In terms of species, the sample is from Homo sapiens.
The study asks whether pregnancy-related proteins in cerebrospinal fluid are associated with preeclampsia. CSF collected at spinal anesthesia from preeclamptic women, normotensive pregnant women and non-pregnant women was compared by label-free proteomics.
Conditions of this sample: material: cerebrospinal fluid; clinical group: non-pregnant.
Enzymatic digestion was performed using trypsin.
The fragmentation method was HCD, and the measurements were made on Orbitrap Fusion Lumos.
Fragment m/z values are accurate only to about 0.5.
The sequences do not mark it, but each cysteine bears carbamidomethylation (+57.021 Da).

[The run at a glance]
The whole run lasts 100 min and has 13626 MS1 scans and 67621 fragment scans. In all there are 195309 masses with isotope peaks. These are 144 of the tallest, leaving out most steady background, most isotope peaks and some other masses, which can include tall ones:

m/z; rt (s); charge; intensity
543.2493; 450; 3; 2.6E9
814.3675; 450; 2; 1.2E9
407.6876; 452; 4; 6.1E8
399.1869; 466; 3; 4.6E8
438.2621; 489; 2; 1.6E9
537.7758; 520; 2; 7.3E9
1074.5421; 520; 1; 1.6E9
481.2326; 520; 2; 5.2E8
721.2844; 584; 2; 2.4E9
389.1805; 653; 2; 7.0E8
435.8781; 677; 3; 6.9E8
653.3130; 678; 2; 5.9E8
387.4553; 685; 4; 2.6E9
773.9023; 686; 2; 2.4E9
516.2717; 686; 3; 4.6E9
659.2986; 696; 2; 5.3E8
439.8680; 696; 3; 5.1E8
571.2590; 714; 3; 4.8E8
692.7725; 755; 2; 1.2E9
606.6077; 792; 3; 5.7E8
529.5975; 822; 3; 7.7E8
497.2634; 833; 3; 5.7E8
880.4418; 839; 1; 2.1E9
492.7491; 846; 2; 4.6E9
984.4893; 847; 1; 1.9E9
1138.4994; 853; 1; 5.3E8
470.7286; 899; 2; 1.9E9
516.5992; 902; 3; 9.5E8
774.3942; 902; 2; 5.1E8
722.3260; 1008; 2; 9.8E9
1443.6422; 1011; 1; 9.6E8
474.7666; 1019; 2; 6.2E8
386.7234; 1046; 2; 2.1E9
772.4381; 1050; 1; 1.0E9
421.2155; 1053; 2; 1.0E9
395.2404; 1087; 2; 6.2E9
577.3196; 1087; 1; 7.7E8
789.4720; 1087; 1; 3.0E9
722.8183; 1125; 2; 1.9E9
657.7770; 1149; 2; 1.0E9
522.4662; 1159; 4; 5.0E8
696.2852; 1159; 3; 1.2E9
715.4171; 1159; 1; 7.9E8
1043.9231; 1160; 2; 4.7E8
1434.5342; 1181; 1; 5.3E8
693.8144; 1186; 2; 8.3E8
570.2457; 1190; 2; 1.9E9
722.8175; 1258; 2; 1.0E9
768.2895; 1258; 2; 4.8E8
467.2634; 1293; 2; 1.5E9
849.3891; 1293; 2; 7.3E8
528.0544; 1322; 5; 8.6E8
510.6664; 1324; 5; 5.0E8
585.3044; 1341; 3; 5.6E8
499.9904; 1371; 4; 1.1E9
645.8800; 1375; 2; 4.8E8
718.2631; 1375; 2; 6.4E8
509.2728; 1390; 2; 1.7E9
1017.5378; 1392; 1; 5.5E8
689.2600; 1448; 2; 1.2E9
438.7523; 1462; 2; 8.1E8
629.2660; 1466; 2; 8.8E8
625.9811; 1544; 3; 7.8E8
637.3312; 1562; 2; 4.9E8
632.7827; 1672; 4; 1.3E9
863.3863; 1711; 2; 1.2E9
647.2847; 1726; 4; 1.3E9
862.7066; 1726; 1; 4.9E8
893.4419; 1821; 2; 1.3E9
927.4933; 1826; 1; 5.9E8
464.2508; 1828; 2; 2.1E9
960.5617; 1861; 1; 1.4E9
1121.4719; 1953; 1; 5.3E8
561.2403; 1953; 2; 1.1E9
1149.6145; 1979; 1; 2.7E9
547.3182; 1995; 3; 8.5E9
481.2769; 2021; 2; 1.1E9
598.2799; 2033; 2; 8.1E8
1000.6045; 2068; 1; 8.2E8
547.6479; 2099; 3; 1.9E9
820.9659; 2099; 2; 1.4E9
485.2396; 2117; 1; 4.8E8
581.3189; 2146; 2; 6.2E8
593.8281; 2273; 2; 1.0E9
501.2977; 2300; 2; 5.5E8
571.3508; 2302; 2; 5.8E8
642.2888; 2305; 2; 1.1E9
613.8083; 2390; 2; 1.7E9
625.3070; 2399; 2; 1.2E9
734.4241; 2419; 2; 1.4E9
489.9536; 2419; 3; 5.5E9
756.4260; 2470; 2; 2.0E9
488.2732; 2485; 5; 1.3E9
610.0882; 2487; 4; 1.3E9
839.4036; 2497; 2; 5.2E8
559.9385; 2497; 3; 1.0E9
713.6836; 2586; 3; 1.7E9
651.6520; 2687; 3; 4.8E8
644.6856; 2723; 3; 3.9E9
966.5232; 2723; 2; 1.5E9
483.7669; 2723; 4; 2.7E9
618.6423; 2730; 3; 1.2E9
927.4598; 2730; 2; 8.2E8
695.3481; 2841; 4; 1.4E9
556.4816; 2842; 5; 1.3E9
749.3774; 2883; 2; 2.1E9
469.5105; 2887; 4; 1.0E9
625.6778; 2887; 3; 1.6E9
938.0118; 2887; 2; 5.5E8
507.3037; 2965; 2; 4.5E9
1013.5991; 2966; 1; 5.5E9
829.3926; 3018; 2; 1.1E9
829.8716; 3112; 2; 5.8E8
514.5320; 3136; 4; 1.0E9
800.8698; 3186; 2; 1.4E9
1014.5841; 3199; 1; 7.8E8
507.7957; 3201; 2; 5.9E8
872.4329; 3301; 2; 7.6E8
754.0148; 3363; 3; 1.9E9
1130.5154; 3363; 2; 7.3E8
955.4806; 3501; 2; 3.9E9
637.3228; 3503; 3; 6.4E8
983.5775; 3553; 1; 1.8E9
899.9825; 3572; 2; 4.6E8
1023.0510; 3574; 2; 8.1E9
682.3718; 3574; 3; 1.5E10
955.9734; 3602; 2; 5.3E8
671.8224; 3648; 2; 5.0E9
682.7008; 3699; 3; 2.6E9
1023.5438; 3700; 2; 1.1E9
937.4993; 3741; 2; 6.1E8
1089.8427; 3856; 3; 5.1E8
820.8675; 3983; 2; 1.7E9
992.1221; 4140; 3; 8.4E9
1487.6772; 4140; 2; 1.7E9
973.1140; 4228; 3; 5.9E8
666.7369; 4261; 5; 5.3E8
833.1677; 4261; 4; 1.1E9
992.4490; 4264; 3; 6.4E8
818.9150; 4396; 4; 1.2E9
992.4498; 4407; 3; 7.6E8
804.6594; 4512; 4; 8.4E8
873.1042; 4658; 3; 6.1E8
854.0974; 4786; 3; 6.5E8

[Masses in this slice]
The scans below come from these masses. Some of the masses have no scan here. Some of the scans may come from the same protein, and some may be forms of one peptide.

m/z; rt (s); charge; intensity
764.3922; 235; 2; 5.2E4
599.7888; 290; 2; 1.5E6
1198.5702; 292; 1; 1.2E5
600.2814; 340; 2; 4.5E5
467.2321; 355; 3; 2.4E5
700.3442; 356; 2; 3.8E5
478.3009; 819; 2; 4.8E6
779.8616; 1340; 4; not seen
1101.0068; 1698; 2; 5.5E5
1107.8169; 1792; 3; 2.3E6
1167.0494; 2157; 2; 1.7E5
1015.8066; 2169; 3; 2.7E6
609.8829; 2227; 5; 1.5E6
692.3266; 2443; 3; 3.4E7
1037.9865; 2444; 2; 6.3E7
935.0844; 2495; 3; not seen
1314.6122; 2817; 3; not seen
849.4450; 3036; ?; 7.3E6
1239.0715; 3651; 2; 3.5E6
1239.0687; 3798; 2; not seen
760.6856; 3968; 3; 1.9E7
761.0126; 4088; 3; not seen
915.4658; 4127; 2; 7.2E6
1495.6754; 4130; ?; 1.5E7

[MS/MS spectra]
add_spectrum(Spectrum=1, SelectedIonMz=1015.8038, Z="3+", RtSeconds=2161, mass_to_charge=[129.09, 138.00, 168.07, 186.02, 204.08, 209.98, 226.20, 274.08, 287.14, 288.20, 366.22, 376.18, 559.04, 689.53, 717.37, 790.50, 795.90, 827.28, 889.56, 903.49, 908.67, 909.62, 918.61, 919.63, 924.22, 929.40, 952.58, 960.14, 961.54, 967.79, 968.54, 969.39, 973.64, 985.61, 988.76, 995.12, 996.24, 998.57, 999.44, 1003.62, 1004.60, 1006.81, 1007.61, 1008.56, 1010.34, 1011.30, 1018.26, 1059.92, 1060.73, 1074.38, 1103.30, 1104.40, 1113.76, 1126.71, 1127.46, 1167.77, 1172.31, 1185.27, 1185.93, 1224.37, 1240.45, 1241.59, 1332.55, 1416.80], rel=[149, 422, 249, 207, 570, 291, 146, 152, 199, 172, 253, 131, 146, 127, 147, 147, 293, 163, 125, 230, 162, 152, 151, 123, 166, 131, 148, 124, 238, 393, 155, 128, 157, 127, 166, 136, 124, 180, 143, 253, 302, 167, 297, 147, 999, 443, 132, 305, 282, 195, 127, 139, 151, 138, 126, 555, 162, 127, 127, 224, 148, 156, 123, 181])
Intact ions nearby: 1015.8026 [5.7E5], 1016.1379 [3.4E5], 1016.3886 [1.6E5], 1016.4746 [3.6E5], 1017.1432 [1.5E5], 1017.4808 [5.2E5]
Candidate peptides:
- SRWQ(deam)QGNVFSCSVMHEALHNHYTQK [35%]
- SRWQQ(deam)GNVFSCSVMHEALHNHYTQK [10%]
- SRWQQGNVFSCSVMHEALHNHYTQK isolated at M+1 [5%]
- SRWQQGN(deam)VFSCSVMHEALHNHYTQK [5%]
Fragment annotation, taking the likeliest candidate: y2²⁺ at 138.00, b16²⁺ at 967.79, b18²⁺ at 1059.92, b17²⁺ at 1003.62, b15²⁺ at 903.49, y1-H2O at 129.09, y10 at 1240.45, y6 at 790.50, b2-H2O at 226.20, b9 at 1104.40, y3 at 376.18, y11²⁺ at 689.53, b20²⁺ at 1185.93

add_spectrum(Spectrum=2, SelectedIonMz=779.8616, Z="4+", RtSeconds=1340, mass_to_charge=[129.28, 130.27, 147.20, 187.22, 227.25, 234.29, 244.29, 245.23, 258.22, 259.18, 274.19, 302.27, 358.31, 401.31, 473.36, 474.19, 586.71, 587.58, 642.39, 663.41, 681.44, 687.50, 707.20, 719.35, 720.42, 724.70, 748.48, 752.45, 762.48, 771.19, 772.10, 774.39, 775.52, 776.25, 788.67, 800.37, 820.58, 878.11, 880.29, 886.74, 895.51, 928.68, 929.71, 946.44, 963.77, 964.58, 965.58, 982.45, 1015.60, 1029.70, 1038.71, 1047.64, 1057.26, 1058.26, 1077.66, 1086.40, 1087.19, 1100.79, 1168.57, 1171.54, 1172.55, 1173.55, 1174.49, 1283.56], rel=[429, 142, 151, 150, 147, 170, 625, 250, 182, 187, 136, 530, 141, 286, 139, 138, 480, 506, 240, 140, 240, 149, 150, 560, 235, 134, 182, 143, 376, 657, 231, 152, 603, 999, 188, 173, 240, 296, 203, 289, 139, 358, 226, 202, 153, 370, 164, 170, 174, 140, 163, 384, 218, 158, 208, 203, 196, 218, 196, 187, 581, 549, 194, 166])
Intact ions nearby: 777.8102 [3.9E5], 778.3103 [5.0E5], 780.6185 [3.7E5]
Candidate peptides:
- EDSKEAEKSGEATDGARPQ(deam)ALPEPMQESK [55%]
- EDSKEAEKSGEATDGARPQALPEPMQ(deam)ESK [30%]
Positional isomers that this scan does not fully resolve.
Fragment annotation, taking the likeliest candidate: prec-H2O⁴⁺ at 775.52, b11-H2O at 1172.55, y6 at 719.35, y17²⁺ at 928.68, y16²⁺ at 878.11, y25³⁺ at 886.74, y15²⁺ at 820.58, y6 13C at 720.42, y20²⁺ at 1057.26, y21²⁺ at 1100.79, b21-H2O²⁺ at 1077.66, b21²⁺ at 1086.40, b23³⁺ at 800.37, y2 at 234.29, y1 at 147.20, b19³⁺ at 663.41, y8²⁺ or y4-H2O at 473.36

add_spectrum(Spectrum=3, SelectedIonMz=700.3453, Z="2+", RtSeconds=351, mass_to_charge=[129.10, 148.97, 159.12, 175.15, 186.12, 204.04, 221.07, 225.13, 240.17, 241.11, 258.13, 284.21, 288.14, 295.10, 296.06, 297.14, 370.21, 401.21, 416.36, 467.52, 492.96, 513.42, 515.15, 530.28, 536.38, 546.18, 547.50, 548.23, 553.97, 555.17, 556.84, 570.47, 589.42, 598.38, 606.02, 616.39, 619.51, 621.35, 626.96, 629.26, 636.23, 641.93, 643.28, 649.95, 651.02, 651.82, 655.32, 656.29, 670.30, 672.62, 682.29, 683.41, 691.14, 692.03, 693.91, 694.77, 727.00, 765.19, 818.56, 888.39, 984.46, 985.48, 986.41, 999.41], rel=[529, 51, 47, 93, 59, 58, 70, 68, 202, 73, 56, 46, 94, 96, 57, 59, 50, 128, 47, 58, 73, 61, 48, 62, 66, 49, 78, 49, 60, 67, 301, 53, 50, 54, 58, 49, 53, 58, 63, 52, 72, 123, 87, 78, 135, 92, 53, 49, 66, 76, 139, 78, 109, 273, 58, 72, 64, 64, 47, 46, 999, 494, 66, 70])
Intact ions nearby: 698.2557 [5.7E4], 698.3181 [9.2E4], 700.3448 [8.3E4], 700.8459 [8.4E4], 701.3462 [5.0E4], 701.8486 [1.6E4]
Candidate peptides:
- TGEKPNGSVEPER [99%]
Fragment annotation: y9 at 984.46, y9 13C at 985.48, y10²⁺ at 556.84, y3 at 401.21, prec-H2O²⁺ at 691.14, b3 at 288.14, y1 at 175.15, b10 at 999.41, y4 at 530.28, y5 at 629.26, b2 at 159.12, b4 at 416.36

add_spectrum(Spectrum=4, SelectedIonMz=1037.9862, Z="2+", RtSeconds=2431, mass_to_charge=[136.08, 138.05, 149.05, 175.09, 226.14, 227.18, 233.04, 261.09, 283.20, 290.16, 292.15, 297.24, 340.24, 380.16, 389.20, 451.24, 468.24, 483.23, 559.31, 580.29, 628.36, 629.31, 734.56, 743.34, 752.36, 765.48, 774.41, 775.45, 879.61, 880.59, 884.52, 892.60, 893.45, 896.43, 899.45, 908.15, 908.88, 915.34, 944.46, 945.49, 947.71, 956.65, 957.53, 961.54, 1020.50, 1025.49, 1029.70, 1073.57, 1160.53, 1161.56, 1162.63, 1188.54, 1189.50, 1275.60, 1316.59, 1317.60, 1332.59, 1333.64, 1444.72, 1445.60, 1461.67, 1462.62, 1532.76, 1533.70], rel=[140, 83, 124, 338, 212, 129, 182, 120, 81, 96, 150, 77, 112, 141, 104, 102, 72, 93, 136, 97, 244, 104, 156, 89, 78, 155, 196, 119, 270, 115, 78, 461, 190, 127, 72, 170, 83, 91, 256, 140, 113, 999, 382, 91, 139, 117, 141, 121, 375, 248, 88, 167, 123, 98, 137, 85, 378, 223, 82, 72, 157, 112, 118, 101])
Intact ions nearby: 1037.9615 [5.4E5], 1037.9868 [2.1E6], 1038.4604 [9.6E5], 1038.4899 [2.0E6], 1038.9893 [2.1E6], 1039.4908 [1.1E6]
Candidate peptides:
- YPGPQAEGDSEGLSQGLVDR [99%]
Fragment annotation: y19²⁺ at 956.65, y13 at 1332.59, y11 at 1160.53, y1 at 175.09, y17²⁺ at 879.61, y9 at 944.46, y11 13C at 1161.56, y13 13C at 1333.64, y7 at 774.41, a2 at 233.04, y18²⁺ at 908.15, b12 at 1188.54, y14 at 1461.67, y9 13C at 945.49, y5 at 559.31, b12 13C at 1189.50, y10 at 1073.57, b2 at 261.09, y7 13C at 775.45, y15 at 1532.76, y14 13C at 1462.62, y3 at 389.20, y15 13C at 1533.70, y12 at 1275.60, y2 or a3 at 290.16, b9 at 915.34, b7 at 743.34

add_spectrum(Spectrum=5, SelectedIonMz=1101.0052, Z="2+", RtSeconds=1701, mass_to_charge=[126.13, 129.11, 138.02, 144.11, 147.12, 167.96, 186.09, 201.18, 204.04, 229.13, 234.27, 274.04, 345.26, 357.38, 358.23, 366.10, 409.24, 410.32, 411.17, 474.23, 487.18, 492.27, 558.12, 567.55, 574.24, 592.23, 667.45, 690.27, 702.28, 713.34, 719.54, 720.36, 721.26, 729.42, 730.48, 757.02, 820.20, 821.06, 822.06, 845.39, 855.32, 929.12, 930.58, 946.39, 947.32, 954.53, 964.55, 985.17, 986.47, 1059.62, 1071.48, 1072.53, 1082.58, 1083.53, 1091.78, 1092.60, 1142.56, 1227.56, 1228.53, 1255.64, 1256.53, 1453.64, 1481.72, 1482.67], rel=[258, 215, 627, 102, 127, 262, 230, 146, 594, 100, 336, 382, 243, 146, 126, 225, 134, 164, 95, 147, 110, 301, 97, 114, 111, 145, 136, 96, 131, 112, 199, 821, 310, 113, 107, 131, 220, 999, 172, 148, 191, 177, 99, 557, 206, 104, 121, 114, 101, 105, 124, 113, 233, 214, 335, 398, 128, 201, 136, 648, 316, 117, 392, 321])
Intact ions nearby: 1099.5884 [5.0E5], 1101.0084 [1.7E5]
Candidate peptides:
- SGEATDGARPQ(deam)ALPEPMQ(deam)ESK [95%]
Fragment annotation: y15²⁺ at 821.06, y6 at 720.36, b13 at 1255.64, y8 at 946.39, b15 at 1481.72, b3 at 274.04, y2 at 234.27, prec-H2O²⁺ at 1091.78, b15 13C at 1482.67, b13 13C at 1256.53, y6 13C at 721.26, y4 at 492.27, b4 or y3-H2O at 345.26, y1-H2O at 129.11, y8 13C at 947.32, y17²⁺ at 929.12, b9 at 845.39, y4-H2O at 474.23, y6-H2O at 702.28, y13²⁺ at 757.02, b12 at 1142.56, y1 at 147.12, b11 at 1071.48, y18²⁺ at 964.55, y9 at 1059.62

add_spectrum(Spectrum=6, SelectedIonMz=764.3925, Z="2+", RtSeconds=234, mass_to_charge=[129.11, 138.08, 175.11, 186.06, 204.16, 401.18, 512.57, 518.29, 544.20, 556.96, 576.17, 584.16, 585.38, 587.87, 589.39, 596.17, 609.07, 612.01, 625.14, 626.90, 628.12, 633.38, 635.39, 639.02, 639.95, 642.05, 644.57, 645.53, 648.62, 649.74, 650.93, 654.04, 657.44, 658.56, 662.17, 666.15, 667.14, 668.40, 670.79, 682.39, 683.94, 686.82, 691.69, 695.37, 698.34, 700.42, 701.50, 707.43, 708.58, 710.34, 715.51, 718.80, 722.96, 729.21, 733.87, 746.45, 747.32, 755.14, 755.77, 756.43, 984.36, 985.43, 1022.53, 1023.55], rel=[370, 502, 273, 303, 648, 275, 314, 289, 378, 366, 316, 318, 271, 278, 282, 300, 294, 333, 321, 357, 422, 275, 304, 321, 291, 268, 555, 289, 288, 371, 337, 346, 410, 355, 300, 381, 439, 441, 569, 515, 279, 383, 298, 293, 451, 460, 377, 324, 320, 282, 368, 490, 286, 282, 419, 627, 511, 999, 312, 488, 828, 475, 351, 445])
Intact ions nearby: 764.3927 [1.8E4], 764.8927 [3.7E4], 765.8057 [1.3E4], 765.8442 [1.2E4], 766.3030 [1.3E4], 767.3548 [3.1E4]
Relative to scan 3, this peptide measures about 128.09 Da heavier. Shared peaks include that scan's y1, y3, y9 and y10²⁺. Shifted by that mass: that scan's b4 to 544.20 (b5 here).
Candidate peptides:
- KTGEKPNGSVEPER [99%]
Fragment annotation: y9 at 984.36, y9 13C at 985.43, y13²⁺ at 700.42, b5 at 544.20, y12²⁺ at 649.74, y10²⁺ at 556.96, y3 at 401.18, y1 at 175.11

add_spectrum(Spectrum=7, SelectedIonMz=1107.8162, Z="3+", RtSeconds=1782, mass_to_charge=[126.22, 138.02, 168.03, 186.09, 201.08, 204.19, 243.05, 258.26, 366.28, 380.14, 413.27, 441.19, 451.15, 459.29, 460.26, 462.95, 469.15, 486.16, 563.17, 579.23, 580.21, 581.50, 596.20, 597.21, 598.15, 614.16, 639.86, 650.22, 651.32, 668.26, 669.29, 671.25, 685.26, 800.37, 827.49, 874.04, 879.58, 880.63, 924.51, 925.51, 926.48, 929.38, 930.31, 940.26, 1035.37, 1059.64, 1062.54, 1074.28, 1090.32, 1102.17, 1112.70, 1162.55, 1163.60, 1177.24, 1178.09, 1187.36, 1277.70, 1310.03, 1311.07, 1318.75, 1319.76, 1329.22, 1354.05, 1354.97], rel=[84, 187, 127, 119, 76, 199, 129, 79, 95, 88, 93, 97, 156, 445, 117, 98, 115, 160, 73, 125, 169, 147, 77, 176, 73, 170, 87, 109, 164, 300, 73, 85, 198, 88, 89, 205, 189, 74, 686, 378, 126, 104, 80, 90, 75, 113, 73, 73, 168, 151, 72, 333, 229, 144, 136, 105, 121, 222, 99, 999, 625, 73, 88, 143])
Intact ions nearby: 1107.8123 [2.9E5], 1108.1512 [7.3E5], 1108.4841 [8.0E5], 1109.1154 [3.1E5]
Candidate peptides:
- AEGNNQAPGEEEEEEEEATN(deam)THPPASLPSQK isolated at M+1 [90%]
Fragment annotation: y24²⁺ at 1318.75, y9 at 924.51, y4 at 459.29, y9 13C at 925.51, y11 at 1162.55, b7-NH3 at 668.26, y11 13C at 1163.60, b7 at 685.26, y24³⁺ at 879.58, y2²⁺ at 138.02, b6-NH3 at 597.21, b6 at 614.16, b5 at 486.16, y21²⁺ at 1177.24, y12 at 1277.70, y4 13C at 460.26, b5-NH3 at 469.15, y9²⁺ at 462.95, y4-H2O at 441.19, y8 at 827.49, y25²⁺ at 1354.05, b6-H2O at 596.20, b2 at 201.08, b6-NH3 13C at 598.15, b7-NH3 13C at 669.29, y20²⁺ at 1112.70

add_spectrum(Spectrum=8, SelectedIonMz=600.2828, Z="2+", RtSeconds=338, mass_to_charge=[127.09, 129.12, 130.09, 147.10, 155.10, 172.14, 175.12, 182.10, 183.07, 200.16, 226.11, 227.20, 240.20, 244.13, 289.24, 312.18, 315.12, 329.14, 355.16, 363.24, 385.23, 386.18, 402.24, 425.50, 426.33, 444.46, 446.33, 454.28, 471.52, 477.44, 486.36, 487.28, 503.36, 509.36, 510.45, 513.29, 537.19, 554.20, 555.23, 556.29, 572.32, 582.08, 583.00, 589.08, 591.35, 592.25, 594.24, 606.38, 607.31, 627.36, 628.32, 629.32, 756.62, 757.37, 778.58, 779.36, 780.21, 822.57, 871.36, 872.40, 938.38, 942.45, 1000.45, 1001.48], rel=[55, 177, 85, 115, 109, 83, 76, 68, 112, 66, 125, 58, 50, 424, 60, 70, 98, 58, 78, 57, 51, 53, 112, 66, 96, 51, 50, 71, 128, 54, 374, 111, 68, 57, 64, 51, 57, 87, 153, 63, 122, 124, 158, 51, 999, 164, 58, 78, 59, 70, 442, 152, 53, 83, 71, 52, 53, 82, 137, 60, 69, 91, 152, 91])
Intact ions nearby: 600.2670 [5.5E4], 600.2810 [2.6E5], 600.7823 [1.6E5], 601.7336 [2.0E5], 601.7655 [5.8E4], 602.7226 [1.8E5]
Candidate peptides:
- QAENEPQ(deam)SAPK [95%]
Fragment annotation: prec-H2O²⁺ at 591.35, y6 at 628.32, y2 at 244.13, y1-H2O at 129.12, b5-NH3 at 555.23, y6 13C at 629.32, y9 at 1000.45, y8 at 871.36, y2-H2O at 226.11, b5 at 572.32, y1 at 147.10, y4 at 402.24, b2-NH3 at 183.07, y3 at 315.12, y9 13C at 1001.48, b5-H2O at 554.20, y7 at 757.37, a2 at 172.14, b3-NH3 at 312.18, b9-H2O at 938.38, b2-H2O at 182.10, b2 at 200.16, b5-NH3 13C at 556.29, y8 13C at 872.40, b3 at 329.14, b7-H2O at 780.21, y4-NH3 at 385.23, y5-H2O at 513.29

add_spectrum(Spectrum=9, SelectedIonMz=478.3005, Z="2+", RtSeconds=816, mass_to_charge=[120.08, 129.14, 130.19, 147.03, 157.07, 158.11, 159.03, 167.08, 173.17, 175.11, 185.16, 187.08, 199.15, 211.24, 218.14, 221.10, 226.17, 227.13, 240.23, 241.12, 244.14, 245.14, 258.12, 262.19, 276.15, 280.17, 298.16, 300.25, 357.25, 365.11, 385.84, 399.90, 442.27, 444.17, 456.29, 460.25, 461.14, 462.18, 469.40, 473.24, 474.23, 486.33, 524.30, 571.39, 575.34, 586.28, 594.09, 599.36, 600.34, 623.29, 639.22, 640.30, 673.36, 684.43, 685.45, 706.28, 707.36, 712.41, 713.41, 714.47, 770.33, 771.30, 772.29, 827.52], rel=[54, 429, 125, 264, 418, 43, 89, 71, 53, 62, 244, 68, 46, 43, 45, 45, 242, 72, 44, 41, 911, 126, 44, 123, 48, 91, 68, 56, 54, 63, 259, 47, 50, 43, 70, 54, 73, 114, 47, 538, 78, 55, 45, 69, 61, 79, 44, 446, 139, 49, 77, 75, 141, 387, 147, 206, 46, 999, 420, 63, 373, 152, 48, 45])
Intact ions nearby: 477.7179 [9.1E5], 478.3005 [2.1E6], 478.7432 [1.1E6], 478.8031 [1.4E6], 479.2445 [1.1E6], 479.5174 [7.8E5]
Candidate peptides:
- TREVLLPK [75%]
- ENKVKIPK [20%]
The fragments do not clearly separate these candidates.
Fragment annotation, taking the likeliest candidate: b6 at 712.41, y2 at 244.14, b5 at 599.36, y1-H2O at 129.14, b6 13C at 713.41, y1 at 147.03, y2-H2O at 226.17, b5 13C at 600.34, b4 at 486.33, y3 at 357.25, b2 at 258.12, b2-H2O at 240.23

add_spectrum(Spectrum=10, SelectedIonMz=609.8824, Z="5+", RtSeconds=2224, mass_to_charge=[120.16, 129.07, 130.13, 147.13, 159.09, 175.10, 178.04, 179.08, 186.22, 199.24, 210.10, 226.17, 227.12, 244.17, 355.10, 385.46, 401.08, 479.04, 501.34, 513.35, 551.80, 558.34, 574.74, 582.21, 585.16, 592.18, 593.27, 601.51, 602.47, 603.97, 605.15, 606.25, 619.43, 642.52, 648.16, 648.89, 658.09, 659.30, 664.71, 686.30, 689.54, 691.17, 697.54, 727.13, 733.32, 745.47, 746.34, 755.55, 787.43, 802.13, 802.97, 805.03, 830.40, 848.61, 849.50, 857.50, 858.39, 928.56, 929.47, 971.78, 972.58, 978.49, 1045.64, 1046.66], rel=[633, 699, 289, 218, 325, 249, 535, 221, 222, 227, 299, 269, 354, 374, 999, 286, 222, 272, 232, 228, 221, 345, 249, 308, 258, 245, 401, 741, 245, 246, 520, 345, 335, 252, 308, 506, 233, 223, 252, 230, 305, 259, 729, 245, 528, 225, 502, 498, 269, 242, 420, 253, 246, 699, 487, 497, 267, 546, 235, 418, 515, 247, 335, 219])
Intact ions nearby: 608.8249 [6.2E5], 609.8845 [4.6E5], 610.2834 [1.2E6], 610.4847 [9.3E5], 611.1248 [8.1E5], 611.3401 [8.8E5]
Candidate peptides:
- SRWQQGNVFSCSVMHEALHNHYTQ(deam)K [65%]
- SRWQQGNVFSCSVMHEALHN(deam)HYTQK [25%]
Positional isomers that this scan does not fully resolve.
Fragment annotation, taking the likeliest candidate: y17³⁺ at 697.54, y1-H2O at 129.07, y14²⁺ at 848.61, imm(F) at 120.16, y7 or y15²⁺ at 928.56, y12²⁺ at 755.55, b7 at 857.50, y16²⁺ at 971.78, b2 at 244.17, b4 at 558.34, y15³⁺ at 619.43, y17²⁺ at 1045.64, imm(W) at 159.09, b8²⁺ at 479.04, b2-H2O at 226.17, b7 13C at 858.39, y13²⁺ at 805.03, y21³⁺ or b21-H2O³⁺ at 830.40, b5 at 686.30, y1 at 147.13

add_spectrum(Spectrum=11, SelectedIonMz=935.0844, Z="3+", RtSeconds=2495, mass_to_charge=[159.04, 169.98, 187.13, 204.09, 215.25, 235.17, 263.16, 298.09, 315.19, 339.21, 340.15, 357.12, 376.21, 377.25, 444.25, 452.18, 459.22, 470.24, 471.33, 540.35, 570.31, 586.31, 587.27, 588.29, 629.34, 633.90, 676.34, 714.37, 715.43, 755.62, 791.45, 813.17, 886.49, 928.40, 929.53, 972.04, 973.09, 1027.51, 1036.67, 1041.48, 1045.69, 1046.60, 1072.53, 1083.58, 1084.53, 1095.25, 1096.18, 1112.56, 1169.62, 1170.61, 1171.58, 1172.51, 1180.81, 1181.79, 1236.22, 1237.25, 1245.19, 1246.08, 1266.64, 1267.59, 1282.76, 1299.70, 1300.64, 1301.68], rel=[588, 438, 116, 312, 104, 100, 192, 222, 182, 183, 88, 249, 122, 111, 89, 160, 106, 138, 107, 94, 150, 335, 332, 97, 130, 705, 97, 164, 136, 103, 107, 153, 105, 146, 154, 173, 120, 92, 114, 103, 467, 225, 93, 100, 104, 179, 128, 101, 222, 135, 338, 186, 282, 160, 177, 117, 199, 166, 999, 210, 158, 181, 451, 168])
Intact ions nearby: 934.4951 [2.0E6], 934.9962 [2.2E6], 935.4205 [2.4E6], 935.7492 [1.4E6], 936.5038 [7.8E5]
Candidate peptides:
- WQQ(deam)GNVFSCSVMHEALHNHYTQ(deam)K [55%]
- WQQ(deam)GNVFSCSVMHEALHN(deam)HYTQK [35%]
- WQQGN(deam)VFSCSVMHEALHNHYTQ(deam)K [5%]
Positional isomers that this scan does not fully resolve.
Fragment annotation, taking the likeliest candidate: imm(W) at 159.04, y17²⁺ at 1045.69, y20-H2O²⁺ at 1171.58, y20²⁺ at 1180.81, b2-NH3 at 298.09, y21²⁺ at 1245.19, y5²⁺ at 339.21, b2 at 315.19, y18²⁺ at 1095.25, y16²⁺ at 972.04, b6 at 714.37, y7 or y15²⁺ at 928.40, y6 at 791.45, y8 at 1041.48, y12²⁺ or b19³⁺ at 755.62, y9 at 1112.56, y4 at 540.35, b3 at 444.25

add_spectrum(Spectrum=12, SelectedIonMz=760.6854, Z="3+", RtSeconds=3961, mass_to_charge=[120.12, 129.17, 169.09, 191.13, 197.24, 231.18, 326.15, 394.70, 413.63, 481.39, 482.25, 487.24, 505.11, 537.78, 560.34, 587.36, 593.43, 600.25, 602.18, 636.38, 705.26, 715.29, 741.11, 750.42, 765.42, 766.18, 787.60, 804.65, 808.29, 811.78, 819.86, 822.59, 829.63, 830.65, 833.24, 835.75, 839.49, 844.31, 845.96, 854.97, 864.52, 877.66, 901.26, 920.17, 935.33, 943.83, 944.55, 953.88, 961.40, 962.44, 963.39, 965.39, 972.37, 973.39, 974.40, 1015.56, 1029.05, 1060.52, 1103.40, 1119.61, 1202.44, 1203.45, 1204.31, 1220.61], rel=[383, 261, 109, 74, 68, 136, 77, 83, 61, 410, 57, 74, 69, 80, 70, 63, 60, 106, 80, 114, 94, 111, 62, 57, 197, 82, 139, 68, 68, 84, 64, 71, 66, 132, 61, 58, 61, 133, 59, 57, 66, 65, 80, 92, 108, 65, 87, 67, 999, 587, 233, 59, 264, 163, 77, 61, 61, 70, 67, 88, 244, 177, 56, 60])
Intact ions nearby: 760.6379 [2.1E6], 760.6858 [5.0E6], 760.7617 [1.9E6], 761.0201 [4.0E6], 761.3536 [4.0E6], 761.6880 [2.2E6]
Candidate peptides:
- DSFHLDEQFTVPVEMMQAR [99%]
Fragment annotation: y8 at 961.40, y8 13C at 962.44, y8²⁺ at 481.39, imm(F) at 120.12, b8 at 972.37, b10-H2O at 1202.44, y6 at 765.42, b10-H2O 13C at 1203.45, b8 13C at 973.39, b7 at 844.31, y5 at 636.38, b6 at 715.29, b5 at 600.25, b9²⁺ at 560.34, y9 at 1060.52, y4 at 505.11, b16²⁺ at 953.88, y7 at 864.52, b10 at 1220.61

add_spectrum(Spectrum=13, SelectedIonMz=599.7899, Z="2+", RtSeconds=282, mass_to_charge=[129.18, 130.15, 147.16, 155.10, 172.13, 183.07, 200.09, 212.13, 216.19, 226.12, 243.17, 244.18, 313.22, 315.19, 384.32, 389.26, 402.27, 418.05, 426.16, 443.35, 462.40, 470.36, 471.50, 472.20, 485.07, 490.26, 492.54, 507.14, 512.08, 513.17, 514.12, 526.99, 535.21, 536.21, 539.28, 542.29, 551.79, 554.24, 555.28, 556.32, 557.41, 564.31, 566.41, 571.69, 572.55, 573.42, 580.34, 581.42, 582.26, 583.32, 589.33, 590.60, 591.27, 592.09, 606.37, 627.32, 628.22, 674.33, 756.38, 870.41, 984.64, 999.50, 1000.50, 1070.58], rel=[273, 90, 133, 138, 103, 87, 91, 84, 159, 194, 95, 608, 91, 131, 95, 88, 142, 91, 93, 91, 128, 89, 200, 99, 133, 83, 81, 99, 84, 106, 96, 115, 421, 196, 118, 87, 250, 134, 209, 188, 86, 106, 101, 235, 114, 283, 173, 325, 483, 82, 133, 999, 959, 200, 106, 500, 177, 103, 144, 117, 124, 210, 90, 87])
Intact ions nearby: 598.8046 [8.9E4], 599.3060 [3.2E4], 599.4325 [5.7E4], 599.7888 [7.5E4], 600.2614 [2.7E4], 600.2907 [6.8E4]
Relative to scan 8, the neutral mass is about 0.99 Da lighter. Shared peaks include that scan's b2, y1, y2, y3 and y4.
Candidate peptides:
- QAENEPQSAPK [99%]
Fragment annotation: prec-H2O²⁺ at 590.60, y2 at 244.18, y6 at 627.32, y1-H2O at 129.18, y9 at 999.50, b5-NH3 at 555.28, y6 13C at 628.22, y7 at 756.38, y4 at 402.27, b5-H2O at 554.24, y1 at 147.16, y3 at 315.19, y8 at 870.41, a2 at 172.13, b4-NH3 at 426.16, b2 at 200.09, y9 13C at 1000.50, b2-NH3 at 183.07, y10 at 1070.58

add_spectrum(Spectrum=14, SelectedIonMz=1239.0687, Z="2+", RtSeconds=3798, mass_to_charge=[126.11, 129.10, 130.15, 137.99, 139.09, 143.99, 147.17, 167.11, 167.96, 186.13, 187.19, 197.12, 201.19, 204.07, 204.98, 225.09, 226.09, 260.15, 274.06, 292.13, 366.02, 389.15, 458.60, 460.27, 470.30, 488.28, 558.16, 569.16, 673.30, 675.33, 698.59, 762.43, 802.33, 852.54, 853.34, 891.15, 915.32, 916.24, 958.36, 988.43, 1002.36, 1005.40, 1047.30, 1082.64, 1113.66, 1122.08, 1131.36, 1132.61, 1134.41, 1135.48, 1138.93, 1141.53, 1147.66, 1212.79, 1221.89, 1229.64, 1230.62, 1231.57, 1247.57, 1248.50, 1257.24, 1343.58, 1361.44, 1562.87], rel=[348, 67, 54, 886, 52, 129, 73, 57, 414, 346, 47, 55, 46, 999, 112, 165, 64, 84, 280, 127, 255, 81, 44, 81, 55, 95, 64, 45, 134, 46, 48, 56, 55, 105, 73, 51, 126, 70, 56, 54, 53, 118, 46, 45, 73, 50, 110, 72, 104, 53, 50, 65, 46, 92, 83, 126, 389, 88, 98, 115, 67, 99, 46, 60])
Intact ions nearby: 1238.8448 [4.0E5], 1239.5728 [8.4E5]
Candidate peptides:
- HSGFEDELSEVLENQ(deam)SSQAELK [85%]
- HSGFEDELSEVLEN(deam)QSSQAELK [15%]
Positional isomers that this scan does not fully resolve.
Fragment annotation, taking the likeliest candidate: b2 at 225.09, b6 at 673.30, b8 at 915.32, y9 at 1005.40, b10 at 1131.36, y10 at 1134.41, b12 at 1343.58, y11 at 1247.57, y2 at 260.15, y3 at 389.15, y4 at 460.27, y1 at 147.17, b8 13C at 916.24, y1-H2O at 129.10, b5 at 558.16, y7 at 762.43, b7 at 802.33, a2 at 197.12, y9-NH3 at 988.43, y10 13C at 1135.48, b9 at 1002.36, y6 at 675.33

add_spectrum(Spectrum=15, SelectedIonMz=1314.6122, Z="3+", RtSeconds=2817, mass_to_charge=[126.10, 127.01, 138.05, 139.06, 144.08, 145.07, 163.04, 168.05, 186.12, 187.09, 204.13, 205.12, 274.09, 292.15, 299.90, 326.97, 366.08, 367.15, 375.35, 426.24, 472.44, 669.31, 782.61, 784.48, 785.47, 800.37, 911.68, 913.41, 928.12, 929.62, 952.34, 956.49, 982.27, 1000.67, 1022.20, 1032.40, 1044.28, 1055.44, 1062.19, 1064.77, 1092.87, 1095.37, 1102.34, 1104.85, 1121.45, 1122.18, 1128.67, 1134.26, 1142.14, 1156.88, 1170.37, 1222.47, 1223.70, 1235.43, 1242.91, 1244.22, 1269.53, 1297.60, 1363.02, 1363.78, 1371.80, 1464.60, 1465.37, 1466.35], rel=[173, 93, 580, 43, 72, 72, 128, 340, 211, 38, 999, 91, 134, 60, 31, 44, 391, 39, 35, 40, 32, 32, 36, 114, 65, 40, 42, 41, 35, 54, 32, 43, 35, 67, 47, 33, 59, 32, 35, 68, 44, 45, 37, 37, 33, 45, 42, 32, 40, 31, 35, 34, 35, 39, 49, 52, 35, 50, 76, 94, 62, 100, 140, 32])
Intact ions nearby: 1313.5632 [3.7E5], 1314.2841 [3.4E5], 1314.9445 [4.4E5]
Candidate peptides: no peptide assigned

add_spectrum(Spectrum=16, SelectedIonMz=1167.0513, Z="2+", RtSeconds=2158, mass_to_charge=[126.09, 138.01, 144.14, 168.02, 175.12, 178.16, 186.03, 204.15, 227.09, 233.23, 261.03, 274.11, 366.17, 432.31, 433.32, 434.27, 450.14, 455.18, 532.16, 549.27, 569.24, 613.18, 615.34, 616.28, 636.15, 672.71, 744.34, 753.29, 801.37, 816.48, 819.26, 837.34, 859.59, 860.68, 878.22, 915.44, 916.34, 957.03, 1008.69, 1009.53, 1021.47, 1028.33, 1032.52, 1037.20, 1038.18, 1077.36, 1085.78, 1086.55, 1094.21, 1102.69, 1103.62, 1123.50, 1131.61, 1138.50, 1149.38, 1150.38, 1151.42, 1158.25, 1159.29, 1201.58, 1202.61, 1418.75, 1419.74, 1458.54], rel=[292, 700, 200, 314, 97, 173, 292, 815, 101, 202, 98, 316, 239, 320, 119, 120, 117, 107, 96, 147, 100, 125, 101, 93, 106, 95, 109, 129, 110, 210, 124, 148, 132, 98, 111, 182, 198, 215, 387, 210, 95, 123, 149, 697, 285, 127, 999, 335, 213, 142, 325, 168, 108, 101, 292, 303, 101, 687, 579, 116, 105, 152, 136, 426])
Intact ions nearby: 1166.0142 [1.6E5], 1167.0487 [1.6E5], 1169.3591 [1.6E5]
Against scan 4, this peptide measures about 258.13 Da heavier. The peaks in common include that scan's b2 and b9. Shifted by that mass, divided by the ion's charge: that scan's y7 to 1032.52 (y9 here), y11 to 1418.75 (y13 here), y17²⁺ to 1008.69 (y19²⁺ here), y18²⁺ to 1037.20 (y20²⁺ here), y19²⁺ to 1085.78 (y21²⁺ here).
Candidate peptides:
- YPGPQAEGDSEGLSQ(deam)GLVDREK [75%]
- YPGPQ(deam)AEGDSEGLSQGLVDREK [10%]
Positional isomers that this scan does not fully resolve.
Fragment annotation, taking the likeliest candidate: y21²⁺ at 1085.78, y20²⁺ at 1037.20, prec-H2O²⁺ at 1158.25, y19²⁺ at 1008.69, y3 at 432.31, b21²⁺ at 1094.21, y7 at 816.48, a2 at 233.23, b9 at 915.44, y13 at 1418.75, y9 at 1032.52, y13 13C at 1419.74, y3 13C at 433.32, b11 at 1131.61, b2 at 261.03

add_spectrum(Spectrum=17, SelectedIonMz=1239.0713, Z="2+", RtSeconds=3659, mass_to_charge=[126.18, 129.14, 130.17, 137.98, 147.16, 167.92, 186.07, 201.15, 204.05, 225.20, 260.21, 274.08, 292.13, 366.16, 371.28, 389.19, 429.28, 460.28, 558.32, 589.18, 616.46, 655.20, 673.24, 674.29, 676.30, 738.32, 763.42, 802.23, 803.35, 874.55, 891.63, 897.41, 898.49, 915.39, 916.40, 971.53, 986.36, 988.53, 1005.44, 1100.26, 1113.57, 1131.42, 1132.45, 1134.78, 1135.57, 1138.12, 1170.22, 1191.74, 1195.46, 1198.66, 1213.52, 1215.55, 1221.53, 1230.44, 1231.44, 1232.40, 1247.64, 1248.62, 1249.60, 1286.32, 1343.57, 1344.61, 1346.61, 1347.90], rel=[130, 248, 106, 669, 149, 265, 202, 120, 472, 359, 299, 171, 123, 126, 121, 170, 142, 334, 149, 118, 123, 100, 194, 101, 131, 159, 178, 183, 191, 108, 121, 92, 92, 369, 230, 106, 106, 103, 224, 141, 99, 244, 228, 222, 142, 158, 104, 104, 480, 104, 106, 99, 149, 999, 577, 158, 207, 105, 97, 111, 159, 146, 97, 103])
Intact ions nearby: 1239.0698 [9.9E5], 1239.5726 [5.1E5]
Same precursor as scan 14, but 2 min earlier. A modification may sit on another residue here, which would move the fragments between the two sites. The peaks in common include that scan's b10, b12, y1, y2, y3, y4, y9 and y11.
Candidate peptides:
- HSGFEDELSEVLENQSSQ(deam)AELK [98%]
Fragment annotation: b8 at 915.39, b2 at 225.20, y4 at 460.28, y2 at 260.21, y1-H2O at 129.14, b10 at 1131.42, b8 13C at 916.40, y9 at 1005.44, y11 at 1247.64, b6 at 673.24, b7 at 802.23, y7 at 763.42, y3 at 389.19, y13²⁺ at 738.32, b12 at 1343.57, b5 at 558.32, y1 at 147.16, b12 13C at 1344.61, b4 at 429.28, y6 at 676.30, y3-H2O at 371.28, y5 at 589.18, y11 13C at 1248.62, b6 13C at 674.29, b6-H2O at 655.20, y12 at 1346.61, b8-H2O at 897.41

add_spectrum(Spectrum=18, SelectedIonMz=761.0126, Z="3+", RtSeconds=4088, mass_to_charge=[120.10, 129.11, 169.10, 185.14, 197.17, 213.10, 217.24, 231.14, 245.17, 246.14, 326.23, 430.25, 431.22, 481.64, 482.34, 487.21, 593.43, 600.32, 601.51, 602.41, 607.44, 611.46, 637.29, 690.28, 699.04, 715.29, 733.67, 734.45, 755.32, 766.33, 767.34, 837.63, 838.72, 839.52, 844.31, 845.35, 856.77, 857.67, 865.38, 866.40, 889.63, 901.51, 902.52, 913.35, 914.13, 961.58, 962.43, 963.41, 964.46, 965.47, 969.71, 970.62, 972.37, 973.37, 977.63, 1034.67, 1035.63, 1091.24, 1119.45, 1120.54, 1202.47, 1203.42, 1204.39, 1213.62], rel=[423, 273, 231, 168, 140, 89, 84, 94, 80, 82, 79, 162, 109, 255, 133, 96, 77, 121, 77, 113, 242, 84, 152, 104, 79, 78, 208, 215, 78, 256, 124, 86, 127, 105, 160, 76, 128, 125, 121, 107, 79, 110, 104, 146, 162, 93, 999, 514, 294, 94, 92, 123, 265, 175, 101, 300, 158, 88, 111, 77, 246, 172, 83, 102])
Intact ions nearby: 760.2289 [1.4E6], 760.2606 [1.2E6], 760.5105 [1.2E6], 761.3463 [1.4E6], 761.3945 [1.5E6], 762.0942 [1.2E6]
Relative to scan 12, this peptide measures about 0.98 Da heavier. Recurring here: scan 12's b5, b6, b7 and b8.
Candidate peptides:
- DSFHLDEQFTVPVEMMQ(deam)AR [95%]
Fragment annotation: y8 at 962.43, y8 13C at 963.41, imm(F) at 120.10, b8 at 972.37, y6 at 766.33, b10-H2O at 1202.47, b8 13C at 973.37, b10-H2O 13C at 1203.42, b2-H2O at 185.14, b7 at 844.31, y5 at 637.29, y6 13C at 767.34, y7 at 865.38, b5 at 600.32, b9 at 1119.45, b4 at 487.21, y2 at 246.14, y15-NH3²⁺ at 889.63, b6 at 715.29, prec-H2O³⁺ at 755.32, b9 13C at 1120.54, b7 13C at 845.35

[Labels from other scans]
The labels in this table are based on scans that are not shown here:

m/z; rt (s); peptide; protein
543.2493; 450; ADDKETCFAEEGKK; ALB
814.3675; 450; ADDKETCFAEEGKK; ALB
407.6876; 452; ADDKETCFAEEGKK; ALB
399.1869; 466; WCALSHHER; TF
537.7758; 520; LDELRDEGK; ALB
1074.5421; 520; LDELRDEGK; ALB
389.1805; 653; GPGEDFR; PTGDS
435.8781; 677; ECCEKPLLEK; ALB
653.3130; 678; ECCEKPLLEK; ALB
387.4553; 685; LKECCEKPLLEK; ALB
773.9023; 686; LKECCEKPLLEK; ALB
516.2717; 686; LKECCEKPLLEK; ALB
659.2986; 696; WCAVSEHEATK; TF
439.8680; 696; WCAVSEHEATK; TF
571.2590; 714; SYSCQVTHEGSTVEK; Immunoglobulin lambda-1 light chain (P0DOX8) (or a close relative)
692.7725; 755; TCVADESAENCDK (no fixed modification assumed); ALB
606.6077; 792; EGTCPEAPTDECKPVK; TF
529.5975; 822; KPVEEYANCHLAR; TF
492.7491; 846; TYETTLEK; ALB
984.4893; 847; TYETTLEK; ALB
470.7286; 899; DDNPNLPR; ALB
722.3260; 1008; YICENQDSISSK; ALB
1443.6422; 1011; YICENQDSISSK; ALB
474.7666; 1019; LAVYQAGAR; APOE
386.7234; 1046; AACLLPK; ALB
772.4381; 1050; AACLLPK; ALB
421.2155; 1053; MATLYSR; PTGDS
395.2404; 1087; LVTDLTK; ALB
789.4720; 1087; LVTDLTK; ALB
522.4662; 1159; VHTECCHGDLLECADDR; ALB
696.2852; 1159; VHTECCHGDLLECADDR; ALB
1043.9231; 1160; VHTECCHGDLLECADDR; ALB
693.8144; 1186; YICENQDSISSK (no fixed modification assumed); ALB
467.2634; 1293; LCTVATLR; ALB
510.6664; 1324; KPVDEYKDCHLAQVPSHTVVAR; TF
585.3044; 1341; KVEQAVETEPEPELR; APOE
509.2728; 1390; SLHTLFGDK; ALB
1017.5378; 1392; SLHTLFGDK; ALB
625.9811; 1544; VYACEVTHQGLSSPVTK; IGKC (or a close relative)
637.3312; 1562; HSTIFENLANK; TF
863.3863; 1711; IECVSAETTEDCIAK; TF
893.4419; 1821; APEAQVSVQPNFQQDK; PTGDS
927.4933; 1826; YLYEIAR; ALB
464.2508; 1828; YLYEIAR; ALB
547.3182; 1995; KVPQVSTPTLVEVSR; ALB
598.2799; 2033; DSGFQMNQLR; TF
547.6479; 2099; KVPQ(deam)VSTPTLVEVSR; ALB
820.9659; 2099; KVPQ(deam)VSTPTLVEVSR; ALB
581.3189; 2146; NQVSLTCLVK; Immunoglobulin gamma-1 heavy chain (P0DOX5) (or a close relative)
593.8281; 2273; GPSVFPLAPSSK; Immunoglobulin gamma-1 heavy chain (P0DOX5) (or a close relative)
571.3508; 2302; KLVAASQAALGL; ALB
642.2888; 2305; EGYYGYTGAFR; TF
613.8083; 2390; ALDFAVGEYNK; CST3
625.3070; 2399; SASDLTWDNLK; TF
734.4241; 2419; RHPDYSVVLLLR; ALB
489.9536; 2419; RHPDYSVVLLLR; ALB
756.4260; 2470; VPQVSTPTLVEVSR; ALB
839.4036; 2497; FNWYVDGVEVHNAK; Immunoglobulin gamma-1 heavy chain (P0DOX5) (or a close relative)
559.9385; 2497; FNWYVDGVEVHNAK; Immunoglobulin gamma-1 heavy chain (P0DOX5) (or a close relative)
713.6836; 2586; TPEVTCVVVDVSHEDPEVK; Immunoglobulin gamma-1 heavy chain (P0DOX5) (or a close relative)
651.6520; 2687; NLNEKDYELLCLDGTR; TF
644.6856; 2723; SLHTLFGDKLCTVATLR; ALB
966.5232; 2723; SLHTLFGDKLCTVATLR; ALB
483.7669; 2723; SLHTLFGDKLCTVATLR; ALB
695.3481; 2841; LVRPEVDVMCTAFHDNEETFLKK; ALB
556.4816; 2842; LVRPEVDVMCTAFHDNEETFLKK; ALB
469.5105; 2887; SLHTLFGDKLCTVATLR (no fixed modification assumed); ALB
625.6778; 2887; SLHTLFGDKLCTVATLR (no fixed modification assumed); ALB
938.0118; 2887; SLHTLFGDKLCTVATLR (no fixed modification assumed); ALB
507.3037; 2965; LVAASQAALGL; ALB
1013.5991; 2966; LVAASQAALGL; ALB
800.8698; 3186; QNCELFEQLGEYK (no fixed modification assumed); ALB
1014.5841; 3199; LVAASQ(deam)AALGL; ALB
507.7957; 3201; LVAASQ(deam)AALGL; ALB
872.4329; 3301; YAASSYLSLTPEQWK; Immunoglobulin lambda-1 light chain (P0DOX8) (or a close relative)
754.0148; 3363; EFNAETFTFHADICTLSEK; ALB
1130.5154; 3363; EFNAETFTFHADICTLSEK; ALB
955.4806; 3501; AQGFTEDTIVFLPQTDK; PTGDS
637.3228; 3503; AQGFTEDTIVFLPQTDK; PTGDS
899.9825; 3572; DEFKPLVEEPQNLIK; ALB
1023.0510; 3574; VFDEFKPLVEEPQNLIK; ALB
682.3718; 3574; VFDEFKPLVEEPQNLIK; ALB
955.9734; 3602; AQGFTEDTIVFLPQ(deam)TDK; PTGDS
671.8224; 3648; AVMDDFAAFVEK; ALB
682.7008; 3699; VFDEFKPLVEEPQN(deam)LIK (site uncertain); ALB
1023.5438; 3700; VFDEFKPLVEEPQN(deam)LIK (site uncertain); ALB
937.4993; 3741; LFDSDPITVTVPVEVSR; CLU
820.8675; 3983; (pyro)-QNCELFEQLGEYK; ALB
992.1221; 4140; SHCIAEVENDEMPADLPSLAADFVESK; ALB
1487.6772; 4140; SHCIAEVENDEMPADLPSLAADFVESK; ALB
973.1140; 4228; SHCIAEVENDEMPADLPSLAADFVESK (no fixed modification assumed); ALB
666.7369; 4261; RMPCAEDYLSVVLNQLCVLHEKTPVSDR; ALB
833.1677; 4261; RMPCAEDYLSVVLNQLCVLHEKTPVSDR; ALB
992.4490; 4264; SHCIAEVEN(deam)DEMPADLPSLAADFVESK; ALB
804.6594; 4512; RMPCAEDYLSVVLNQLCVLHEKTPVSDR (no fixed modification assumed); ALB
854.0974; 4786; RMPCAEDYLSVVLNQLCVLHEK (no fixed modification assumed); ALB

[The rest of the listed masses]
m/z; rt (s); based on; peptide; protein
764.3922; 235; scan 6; KTGEKPNGSVEPER; SCG2
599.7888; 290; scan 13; QAENEPQSAPK; SCG2
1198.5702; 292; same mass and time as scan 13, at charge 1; QAENEPQSAPK; SCG2
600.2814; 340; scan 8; QAENEPQ(deam)SAPK; SCG2
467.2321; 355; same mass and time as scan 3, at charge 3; TGEKPNGSVEPER; SCG2
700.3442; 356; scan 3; TGEKPNGSVEPER; SCG2
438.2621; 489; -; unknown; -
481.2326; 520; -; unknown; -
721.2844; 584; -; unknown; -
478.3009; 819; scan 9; TREVLLPK (uncertain); -
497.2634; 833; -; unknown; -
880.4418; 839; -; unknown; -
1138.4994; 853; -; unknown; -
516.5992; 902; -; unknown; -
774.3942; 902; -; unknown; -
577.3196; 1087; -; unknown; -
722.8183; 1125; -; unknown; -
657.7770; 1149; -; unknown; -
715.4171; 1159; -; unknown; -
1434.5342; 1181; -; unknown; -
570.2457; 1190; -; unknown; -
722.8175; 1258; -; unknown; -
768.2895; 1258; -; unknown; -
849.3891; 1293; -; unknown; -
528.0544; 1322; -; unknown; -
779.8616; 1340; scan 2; EDSKEAEKSGEATDGARPQ(deam)ALPEPMQESK (site uncertain); CHGA
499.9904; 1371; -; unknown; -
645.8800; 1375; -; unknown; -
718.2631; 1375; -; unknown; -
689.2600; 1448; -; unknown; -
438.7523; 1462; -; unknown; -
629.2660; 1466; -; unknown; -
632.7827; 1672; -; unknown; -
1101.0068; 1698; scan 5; SGEATDGARPQ(deam)ALPEPMQ(deam)ESK; CHGA
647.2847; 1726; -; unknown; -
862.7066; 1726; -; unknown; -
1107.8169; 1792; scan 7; AEGNNQAPGEEEEEEEEATN(deam)THPPASLPSQK isolated at M+1; CHGA
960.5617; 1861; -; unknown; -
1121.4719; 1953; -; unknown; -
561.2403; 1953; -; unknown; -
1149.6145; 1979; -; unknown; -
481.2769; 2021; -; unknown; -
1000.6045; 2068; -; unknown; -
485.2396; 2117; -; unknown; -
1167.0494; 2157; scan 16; YPGPQAEGDSEGLSQ(deam)GLVDREK (site uncertain); CHGA
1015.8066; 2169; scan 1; SRWQ(deam)QGNVFSCSVMHEALHNHYTQK (only a guess); Immunoglobulin gamma-1 heavy chain (P0DOX5) (or a close relative), if the peptide is right
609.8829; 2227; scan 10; SRWQQGNVFSCSVMHEALHNHYTQ(deam)K (site uncertain); Immunoglobulin gamma-1 heavy chain (P0DOX5) (or a close relative)
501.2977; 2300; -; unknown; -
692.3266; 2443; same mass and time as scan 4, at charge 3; YPGPQAEGDSEGLSQGLVDR; CHGA
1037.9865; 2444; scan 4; YPGPQAEGDSEGLSQGLVDR; CHGA
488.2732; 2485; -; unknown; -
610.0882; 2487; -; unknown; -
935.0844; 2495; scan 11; WQQ(deam)GNVFSCSVMHEALHNHYTQ(deam)K (site uncertain); Immunoglobulin gamma-1 heavy chain (P0DOX5) (or a close relative)
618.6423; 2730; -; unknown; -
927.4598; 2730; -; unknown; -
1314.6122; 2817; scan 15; unknown; -
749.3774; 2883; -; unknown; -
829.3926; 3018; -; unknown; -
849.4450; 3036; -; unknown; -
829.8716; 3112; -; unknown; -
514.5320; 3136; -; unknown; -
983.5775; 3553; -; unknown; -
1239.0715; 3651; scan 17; HSGFEDELSEVLENQSSQ(deam)AELK; CHGA
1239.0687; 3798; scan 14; HSGFEDELSEVLENQ(deam)SSQAELK (site uncertain); CHGA
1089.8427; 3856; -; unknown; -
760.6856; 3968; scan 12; DSFHLDEQFTVPVEMMQAR; SERPINF2
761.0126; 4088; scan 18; DSFHLDEQFTVPVEMMQ(deam)AR; SERPINF2
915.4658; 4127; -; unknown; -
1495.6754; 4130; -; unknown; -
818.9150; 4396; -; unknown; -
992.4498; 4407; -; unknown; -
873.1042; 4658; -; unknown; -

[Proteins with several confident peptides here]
- Scans 2, 4, 5, 7, 14, 16 and 17: 6 peptides of Chromogranin-A (CHGA, P10645). These scans cover residues 97-118 and 134-215 of its 457 residues.
- Scans 3, 6, 8 and 13: 3 peptides of Secretogranin-2 (SCG2, P13521). These scans cover residues 120-130 and 370-383 of its 617 residues.
- Scans 10 and 11: 2 peptides of Immunoglobulin gamma-1 heavy chain (P0DOX5). These scans cover residues 417-441 of its 449 residues. Each could also come from a close relative. Scan 1 may belong here too.